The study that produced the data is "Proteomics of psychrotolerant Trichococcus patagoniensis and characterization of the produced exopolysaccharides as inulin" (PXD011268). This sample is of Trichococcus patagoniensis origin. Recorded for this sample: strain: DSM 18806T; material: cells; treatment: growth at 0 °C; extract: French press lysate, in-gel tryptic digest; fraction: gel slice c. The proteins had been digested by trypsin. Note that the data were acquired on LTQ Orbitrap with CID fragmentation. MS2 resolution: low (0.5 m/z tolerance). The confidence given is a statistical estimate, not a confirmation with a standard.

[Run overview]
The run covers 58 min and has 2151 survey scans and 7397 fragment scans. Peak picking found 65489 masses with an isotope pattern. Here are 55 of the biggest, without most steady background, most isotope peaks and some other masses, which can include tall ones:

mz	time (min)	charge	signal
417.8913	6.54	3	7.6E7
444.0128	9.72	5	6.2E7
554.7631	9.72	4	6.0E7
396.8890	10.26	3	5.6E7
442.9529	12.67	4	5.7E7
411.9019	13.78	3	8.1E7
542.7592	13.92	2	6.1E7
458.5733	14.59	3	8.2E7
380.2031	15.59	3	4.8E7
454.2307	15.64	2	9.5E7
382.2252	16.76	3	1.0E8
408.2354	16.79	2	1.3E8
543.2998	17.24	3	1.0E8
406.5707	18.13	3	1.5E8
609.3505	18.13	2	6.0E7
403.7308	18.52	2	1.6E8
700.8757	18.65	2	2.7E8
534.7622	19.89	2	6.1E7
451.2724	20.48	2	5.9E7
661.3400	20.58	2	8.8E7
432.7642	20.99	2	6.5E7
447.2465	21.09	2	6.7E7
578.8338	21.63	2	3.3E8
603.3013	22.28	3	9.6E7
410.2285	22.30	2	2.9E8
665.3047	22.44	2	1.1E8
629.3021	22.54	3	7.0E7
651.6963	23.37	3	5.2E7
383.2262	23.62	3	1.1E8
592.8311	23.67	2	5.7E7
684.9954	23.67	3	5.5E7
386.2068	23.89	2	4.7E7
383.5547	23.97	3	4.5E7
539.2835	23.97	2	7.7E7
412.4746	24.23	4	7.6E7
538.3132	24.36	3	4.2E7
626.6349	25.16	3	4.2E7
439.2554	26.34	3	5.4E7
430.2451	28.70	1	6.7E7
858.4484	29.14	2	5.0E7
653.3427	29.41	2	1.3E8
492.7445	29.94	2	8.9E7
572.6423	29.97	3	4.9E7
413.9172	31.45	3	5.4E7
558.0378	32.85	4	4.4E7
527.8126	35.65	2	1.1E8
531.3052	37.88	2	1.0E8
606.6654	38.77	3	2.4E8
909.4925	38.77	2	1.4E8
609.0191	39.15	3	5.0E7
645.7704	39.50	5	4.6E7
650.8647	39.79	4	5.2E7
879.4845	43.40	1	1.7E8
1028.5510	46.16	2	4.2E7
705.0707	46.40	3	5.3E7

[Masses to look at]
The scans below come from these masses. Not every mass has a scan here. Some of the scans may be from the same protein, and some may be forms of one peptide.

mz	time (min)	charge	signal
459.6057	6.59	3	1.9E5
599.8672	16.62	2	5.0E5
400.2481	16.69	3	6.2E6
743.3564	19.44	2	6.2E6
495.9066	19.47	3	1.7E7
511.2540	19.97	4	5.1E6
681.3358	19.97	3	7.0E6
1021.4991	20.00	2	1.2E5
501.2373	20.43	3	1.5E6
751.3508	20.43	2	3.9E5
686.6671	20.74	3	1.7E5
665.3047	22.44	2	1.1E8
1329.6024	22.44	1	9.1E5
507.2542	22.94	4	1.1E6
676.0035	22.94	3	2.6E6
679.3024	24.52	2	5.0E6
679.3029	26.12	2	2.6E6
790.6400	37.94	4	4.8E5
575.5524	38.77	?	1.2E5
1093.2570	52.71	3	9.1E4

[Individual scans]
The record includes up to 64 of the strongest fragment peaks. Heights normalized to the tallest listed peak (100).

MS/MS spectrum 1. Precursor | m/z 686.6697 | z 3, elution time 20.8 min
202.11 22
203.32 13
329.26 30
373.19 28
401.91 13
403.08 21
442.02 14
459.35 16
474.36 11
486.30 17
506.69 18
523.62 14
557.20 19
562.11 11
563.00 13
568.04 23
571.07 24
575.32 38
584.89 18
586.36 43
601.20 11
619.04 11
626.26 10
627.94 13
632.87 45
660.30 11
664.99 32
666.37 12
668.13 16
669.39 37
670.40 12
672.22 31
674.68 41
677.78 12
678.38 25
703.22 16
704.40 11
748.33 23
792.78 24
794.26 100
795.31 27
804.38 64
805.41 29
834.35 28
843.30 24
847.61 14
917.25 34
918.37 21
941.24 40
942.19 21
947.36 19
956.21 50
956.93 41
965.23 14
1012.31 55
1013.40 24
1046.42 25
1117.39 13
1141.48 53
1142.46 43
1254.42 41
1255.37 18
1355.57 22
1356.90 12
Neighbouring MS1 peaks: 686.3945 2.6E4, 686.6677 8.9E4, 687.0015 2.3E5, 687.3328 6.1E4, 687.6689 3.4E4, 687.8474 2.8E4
Assignment: RNM(diox)TGSDFAEITKTTPEK (80%)
Protein: Large ribosomal subunit protein uL2 (rplB, A0A2T5IPC1), if the peptide is right
Peak identities:
- 794.26: b7
- 804.38: y7
- 1012.31: b9
- 1141.48: b10
- 956.21: b17^2
- 632.87: y11^2
- 1142.46: b10 M+1
- 1254.42: b11
- 941.24: b8
- 575.32: y5
- 669.39: b12-18^2
- 917.25: y8
- 805.41: y7 M+1
- 373.19: y3
- 834.35: b15-18^2
- 795.31: b7 M+1
- 1046.42: y9
- 678.38: b12^2
- 843.30: b15^2
- 792.78: b14^2
- 571.07: b10^2
- 1013.40: b9 M+1
- 1355.57: b12
- 918.37: y8 M+1
- 942.19: b8 M+1
- 557.20: y5-18
- 947.36: b17-18^2
- 506.69: b9^2
- 1255.37: b11 M+1
- 703.22: y6
- 459.35: y8^2
- 523.62: y9^2
- 1117.39: y10
- 627.94: b11^2
- 474.36: y4
- 562.11: b10-18^2

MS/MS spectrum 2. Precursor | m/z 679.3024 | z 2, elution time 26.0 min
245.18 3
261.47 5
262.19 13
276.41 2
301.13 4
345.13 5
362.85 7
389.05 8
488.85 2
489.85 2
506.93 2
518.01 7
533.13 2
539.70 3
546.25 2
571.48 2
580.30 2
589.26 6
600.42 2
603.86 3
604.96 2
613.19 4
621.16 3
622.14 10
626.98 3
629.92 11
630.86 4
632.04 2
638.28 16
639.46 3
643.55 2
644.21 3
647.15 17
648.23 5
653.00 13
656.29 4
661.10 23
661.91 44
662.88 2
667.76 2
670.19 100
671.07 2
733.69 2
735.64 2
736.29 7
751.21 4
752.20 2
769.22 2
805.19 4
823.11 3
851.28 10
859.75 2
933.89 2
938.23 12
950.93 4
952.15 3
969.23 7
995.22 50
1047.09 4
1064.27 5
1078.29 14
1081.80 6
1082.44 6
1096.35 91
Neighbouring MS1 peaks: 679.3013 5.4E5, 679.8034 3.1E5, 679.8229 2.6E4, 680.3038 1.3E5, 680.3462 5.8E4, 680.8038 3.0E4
Assignment: NM(ox)TGSDFAEIT(fo)K (90%)
Protein: Large ribosomal subunit protein uL2 (rplB, A0A2T5IPC1)
Peak identities:
- 670.19: p-18^2
- 1096.35: y10
- 995.22: y9
- 1078.29: y10-18
- 262.19: b2
- 938.23: y8
- 622.14: b6
- 851.28: y7
- 389.05: y3
- 518.01: y4
- 969.23: b9
- 736.29: y6
- 589.26: y5
- 1082.44: b10
- 1064.27: b10-18
- 345.13: b3-18
- 751.21: b7-18
- 823.11: b8-17
- 506.93: b5
- 769.22: b7

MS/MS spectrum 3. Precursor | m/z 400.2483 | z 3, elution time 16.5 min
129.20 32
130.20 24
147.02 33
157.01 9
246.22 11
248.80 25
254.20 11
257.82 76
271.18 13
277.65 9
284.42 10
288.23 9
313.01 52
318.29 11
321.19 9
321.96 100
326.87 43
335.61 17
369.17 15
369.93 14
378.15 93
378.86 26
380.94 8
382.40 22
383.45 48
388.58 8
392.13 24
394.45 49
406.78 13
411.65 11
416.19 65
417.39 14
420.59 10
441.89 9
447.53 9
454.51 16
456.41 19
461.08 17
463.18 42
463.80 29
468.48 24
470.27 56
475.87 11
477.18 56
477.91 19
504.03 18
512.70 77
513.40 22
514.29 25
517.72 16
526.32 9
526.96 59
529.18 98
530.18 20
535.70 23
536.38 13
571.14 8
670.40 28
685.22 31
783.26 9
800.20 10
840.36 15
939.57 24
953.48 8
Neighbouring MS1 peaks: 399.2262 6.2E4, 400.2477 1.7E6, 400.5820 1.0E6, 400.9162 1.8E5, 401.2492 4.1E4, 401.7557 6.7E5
Assignment: RNKDGVIGIVK (99%)
Protein: Large ribosomal subunit protein uL2 (rplB, A0A2T5IPC1)
Peak identities:
- 529.18: y5
- 257.82: b4^2
- 416.19: y4
- 526.96: b10^2
- 477.18: b9^2
- 394.45: p-18^3
- 147.02: y1
- 129.20: a1 or y1-18
- 685.22: y7
- 670.40: b6
- 514.29: b4
- 530.18: y5 M+1
- 335.61: b6^2
- 840.36: b8
- 271.18: b2
- 246.22: y2
- 420.59: b8^2
- 783.26: b7
- 953.48: b9
- 571.14: b5

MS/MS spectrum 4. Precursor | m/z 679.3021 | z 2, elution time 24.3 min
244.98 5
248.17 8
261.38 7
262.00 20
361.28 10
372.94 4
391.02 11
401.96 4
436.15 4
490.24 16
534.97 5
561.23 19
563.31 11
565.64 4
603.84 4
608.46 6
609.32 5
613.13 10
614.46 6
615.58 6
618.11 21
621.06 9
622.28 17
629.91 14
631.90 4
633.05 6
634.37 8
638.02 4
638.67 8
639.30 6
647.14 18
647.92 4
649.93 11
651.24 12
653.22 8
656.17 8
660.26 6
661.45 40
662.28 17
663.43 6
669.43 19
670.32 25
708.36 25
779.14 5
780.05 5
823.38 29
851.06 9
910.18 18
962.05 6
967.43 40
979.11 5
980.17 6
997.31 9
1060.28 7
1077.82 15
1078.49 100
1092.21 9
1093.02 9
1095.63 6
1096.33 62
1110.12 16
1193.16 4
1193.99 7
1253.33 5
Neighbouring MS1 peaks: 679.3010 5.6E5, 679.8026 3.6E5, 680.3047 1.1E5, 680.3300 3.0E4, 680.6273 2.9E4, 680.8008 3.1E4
Assignment: NM(ox)T(fo)GSDFAEITK (90%)
Protein: Large ribosomal subunit protein uL2 (rplB, A0A2T5IPC1)
Peak identities:
- 1096.33: y10
- 967.43: y9
- 823.38: y7
- 708.36: y6
- 670.32: p-18^2
- 262.00: b2
- 561.23: y5
- 622.28: y11^2
- 490.24: y4
- 391.02: b3
- 361.28: y3
- 997.31: b9
- 248.17: y2
- 980.17: b9-17
- 633.05: b6-17
- 244.98: b2-17
- 534.97: b5
- 779.14: b7-18
- 372.94: b3-18

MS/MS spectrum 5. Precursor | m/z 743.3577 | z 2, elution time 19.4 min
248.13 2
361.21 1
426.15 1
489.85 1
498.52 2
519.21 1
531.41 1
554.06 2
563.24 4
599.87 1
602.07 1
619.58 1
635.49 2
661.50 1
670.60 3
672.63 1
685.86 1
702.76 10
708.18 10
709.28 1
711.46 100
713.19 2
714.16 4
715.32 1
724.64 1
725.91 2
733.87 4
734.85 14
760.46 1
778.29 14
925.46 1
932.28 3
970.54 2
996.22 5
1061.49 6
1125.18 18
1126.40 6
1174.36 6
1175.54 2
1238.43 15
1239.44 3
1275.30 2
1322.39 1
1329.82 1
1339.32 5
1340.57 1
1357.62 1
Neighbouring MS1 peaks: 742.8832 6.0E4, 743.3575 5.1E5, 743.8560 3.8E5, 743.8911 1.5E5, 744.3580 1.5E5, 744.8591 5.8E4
Assignment: RNM(ox)TGSDFAEITK (99%)
Protein: Large ribosomal subunit protein uL2 (rplB, A0A2T5IPC1)
Peak identities:
- 1125.18: b10
- 1238.43: b11
- 778.29: b7
- 708.18: y6
- 996.22: b9
- 1339.32: b12
- 563.24: b10^2
- 1239.44: b11 M+1
- 709.28: y6 M+1

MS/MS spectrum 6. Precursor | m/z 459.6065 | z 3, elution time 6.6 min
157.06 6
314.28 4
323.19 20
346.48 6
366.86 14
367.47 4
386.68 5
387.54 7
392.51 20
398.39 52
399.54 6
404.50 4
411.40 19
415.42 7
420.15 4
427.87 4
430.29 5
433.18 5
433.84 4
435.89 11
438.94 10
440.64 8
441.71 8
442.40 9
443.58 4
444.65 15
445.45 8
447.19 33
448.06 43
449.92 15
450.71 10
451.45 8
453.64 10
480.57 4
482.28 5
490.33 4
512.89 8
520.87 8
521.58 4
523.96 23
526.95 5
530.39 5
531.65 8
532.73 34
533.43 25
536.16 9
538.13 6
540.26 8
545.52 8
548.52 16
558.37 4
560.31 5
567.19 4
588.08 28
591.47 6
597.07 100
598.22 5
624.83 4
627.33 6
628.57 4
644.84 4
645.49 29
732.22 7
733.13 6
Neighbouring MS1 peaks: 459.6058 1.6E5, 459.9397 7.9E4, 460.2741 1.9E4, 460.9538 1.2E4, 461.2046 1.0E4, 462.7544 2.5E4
Assignment: AIKKYKPTTNGR (99%)
Protein: Large ribosomal subunit protein uL2 (rplB, A0A2T5IPC1)
Peak identities:
- 597.07: y10^2
- 398.39: y10^3
- 532.73: y9^2
- 447.19: y4
- 645.49: y6
- 323.19: y6^2
- 548.52: y5
- 366.86: b6^2
- 387.54: y7^2
- 346.48: y3
- 530.39: y5-18

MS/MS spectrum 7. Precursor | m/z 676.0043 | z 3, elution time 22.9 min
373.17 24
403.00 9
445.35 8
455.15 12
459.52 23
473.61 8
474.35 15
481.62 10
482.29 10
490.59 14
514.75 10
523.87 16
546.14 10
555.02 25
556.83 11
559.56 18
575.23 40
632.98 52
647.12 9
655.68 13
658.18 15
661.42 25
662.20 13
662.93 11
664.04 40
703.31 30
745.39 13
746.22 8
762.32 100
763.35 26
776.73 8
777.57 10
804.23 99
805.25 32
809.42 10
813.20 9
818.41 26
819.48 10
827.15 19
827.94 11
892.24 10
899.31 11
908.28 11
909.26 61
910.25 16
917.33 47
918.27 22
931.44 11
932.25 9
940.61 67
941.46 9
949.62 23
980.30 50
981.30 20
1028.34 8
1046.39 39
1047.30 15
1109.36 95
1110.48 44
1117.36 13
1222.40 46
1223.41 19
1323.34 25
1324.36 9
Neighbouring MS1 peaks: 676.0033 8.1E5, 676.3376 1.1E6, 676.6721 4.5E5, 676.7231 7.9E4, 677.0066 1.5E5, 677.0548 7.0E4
Assignment: RNMTGSDFAEITKTTPEK (99%)
Protein: Large ribosomal subunit protein uL2 (rplB, A0A2T5IPC1)
Peak identities:
- 762.32: y14^2 or b7
- 804.23: y7
- 1109.36: b10
- 940.61: b17^2
- 909.26: b8
- 632.98: y11^2
- 980.30: b9
- 917.33: y8
- 1222.40: b11
- 1110.48: b10 M+1
- 575.23: y5
- 1046.39: y9
- 805.25: y7 M+1
- 703.31: y6
- 818.41: b15-18^2
- 1323.34: b12
- 555.02: b10^2
- 373.17: y3
- 918.27: y8 M+1
- 981.30: b9 M+1
- 827.15: b15^2
- 1223.41: b11 M+1
- 559.56: y10^2
- 523.87: y9^2
- 910.25: b8 M+1
- 1047.30: y9 M+1
- 474.35: y4
- 490.59: b9^2
- 1117.36: y10
- 455.15: b8^2
- 931.44: b17-18^2
- 899.31: y8-18
- 892.24: b8-17
- 481.62: b9-18^2
- 813.20: y15^2
- 647.12: b6
- 1324.36: b12 M+1
- 776.73: b14^2
- 1028.34: y9-18

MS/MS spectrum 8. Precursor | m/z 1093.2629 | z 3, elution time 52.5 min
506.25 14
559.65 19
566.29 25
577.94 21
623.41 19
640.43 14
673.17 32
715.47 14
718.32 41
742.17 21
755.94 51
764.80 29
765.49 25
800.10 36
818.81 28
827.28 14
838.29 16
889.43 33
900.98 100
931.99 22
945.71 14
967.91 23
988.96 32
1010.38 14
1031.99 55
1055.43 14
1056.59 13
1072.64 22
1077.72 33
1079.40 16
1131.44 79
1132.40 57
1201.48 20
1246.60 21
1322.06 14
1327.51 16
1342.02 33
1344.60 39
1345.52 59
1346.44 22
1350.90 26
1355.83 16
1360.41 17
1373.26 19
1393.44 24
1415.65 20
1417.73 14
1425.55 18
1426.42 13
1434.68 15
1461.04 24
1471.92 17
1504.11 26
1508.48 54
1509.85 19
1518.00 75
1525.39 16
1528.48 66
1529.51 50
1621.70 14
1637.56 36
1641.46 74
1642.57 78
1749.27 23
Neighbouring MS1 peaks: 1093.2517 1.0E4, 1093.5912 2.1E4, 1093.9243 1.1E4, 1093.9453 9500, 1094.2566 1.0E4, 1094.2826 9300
Assignment: AVEYDPNRTANIALIQYVDGIKT(fo)YIIAPK (40%)
Protein: Large ribosomal subunit protein uL2 (rplB, A0A2T5IPC1), if the peptide is right
Peak identities:
- 900.98: y24^3
- 1131.44: y10
- 1642.57: b15 M+1
- 1518.00: b27^2
- 1641.46: b15
- 1528.48: b14
- 1345.52: y12
- 1132.40: y10 M+1
- 1508.48: y13
- 755.94: b14-18^2
- 1529.51: b14 M+1
- 1344.60: b12
- 673.17: y12^2 or b12^2
- 764.80: b14^2
- 818.81: y14^2
- 1350.90: y24^2
- 566.29: y10^2
- 967.91: y17^2
- 1346.44: y12 M+1
- 931.99: y16^2
- 577.94: b5
- 1246.60: y11
- 1415.65: b13
- 1425.55: b25^2
- 1327.51: y12-18 or b12-17

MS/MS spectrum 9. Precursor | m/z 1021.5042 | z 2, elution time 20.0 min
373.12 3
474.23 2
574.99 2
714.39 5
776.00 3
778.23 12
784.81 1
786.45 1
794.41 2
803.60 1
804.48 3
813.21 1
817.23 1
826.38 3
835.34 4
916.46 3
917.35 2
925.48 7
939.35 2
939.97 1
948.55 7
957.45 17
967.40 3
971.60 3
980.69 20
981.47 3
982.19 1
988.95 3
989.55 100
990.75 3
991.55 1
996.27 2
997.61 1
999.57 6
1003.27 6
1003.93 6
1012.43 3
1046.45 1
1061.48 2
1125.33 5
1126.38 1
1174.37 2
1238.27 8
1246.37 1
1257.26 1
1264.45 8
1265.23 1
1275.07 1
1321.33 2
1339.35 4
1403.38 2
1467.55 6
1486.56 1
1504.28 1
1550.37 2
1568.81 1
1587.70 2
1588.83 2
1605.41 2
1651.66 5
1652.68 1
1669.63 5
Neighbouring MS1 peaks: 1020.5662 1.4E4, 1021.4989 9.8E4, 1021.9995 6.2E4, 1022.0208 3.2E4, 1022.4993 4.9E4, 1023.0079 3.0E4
Against scan 7, this peptide measures about 16.00 Da heavier. Shared peaks include that scan's y3, y5 and y7. Moved by the same mass: that scan's b8 to 925.48, b9 to 996.27, b10 to 1125.33, b11 to 1238.27, b12 to 1339.35.
Assignment: RNM(ox)TGSDFAEITKTTPEK (99%)
Protein: Large ribosomal subunit protein uL2 (rplB, A0A2T5IPC1)
Peak identities:
- 778.23: b7
- 1264.45: y11
- 1238.27: b11
- 925.48: b8
- 1467.55: b13
- 1125.33: b10
- 1651.66: b15-18
- 1669.63: b15
- 1339.35: b12
- 1012.43: p-18^2
- 804.48: y7
- 373.12: y3
- 996.27: b9
- 574.99: y5
- 1126.38: b10 M+1

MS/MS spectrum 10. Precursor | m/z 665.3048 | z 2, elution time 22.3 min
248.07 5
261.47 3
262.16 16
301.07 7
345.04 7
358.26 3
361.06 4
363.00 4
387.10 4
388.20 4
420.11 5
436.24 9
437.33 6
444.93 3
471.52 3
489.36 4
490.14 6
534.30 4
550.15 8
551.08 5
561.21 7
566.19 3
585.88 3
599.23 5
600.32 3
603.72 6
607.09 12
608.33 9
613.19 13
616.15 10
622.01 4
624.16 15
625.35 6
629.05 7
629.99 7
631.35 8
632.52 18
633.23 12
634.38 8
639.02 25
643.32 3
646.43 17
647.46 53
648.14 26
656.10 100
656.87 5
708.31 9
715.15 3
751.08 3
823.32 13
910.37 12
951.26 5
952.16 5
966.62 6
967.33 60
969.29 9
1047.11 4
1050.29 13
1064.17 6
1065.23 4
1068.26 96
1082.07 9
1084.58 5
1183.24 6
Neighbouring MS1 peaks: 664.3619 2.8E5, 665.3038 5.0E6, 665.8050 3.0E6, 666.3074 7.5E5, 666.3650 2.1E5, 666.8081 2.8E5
Compared with scan 4, the neutral mass is about 27.99 Da lighter. Shared peaks include that scan's b2, y2, y3, y5, y6, y7 and y9. Moved by the same mass: that scan's b3 to 363.00, b9 to 969.29, y10 to 1068.26.
Assignment: NM(ox)TGSDFAEITK (99%)
Protein: Large ribosomal subunit protein uL2 (rplB, A0A2T5IPC1)
Peak identities:
- 656.10: p-18^2
- 1068.26: y10
- 967.33: y9
- 262.16: b2
- 823.32: y7
- 910.37: y8
- 708.31: y6
- 969.29: b9
- 561.21: y5
- 345.04: b3-18
- 951.26: b9-18
- 420.11: b4
- 248.07: y2
- 361.06: y3
- 363.00: b3
- 622.01: b6

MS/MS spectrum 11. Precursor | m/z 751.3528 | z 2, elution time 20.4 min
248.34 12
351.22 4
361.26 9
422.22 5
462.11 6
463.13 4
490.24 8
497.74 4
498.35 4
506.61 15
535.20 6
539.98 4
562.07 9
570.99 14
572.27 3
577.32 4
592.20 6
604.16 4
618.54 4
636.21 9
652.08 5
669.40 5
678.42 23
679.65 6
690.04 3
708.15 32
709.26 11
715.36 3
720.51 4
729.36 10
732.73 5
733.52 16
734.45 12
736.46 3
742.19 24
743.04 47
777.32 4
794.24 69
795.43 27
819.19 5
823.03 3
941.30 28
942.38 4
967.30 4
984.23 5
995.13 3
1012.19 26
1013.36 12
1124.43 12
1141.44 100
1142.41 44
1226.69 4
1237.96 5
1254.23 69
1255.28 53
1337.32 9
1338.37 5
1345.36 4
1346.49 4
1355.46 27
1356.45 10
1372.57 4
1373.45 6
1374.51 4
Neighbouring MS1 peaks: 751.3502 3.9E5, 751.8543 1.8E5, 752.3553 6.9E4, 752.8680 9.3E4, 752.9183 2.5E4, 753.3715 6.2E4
Compared with scan 5, this peptide measures about 15.99 Da heavier. The peaks in common include scan 5's y6. Moved by the same mass: scan 5's b7 to 794.24, b9 to 1012.19, b10 to 1141.44, b11 to 1254.23, b12 to 1355.46.
Assignment: RNM(diox)TGSDFAEITK (85%)
Protein: Large ribosomal subunit protein uL2 (rplB, A0A2T5IPC1)
Peak identities:
- 1141.44: b10
- 794.24: b7
- 1254.23: b11
- 1255.28: b11 M+1
- 1142.41: b10 M+1
- 708.15: y6
- 941.30: b8
- 1355.46: b12
- 795.43: b7 M+1
- 1012.19: b9
- 742.19: p-18^2
- 678.42: b12^2
- 506.61: b9^2
- 1124.43: b10-17
- 1013.36: b9 M+1
- 248.34: y2
- 709.26: y6 M+1
- 1356.45: b12 M+1
- 361.26: y3
- 1337.32: b12-18
- 490.24: y4
- 535.20: b4
- 592.20: b5
- 967.30: y9
- 942.38: b8 M+1
- 777.32: b7-17

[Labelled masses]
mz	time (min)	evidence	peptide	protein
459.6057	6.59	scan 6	AIKKYKPTTNGR	rplB
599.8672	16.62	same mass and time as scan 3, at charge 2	RNKDGVIGIVK	rplB
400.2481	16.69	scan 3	RNKDGVIGIVK	rplB
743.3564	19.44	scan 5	RNM(ox)TGSDFAEITK	rplB
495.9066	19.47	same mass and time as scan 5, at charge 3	RNM(ox)TGSDFAEITK	rplB
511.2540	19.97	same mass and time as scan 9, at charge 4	RNM(ox)TGSDFAEITKTTPEK	rplB
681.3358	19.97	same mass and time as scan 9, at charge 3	RNM(ox)TGSDFAEITKTTPEK	rplB
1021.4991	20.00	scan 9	RNM(ox)TGSDFAEITKTTPEK	rplB
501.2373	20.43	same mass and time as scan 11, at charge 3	RNM(diox)TGSDFAEITK	rplB
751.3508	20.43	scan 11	RNM(diox)TGSDFAEITK	rplB
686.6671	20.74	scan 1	RNM(diox)TGSDFAEITKTTPEK (uncertain)	rplB, if the peptide is right
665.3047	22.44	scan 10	NM(ox)TGSDFAEITK	rplB
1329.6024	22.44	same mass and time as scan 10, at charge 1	NM(ox)TGSDFAEITK	rplB
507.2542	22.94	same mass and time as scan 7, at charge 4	RNMTGSDFAEITKTTPEK	rplB
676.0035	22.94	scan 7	RNMTGSDFAEITKTTPEK	rplB
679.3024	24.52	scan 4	NM(ox)T(fo)GSDFAEITK	rplB
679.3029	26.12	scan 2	NM(ox)TGSDFAEIT(fo)K	rplB
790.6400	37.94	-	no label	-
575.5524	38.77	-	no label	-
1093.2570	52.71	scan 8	AVEYDPNRTANIALIQYVDGIKT(fo)YIIAPK (only a guess)	rplB, if the peptide is right

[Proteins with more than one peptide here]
- Scans 2, 3, 4, 5, 6, 7, 9, 10 and 11: 5 peptides of Large ribosomal subunit protein uL2 (rplB, A0A2T5IPC1). These scans cover residues 2-31 and 69-79 of its 276 residues. Scans 1 and 8 may belong here too.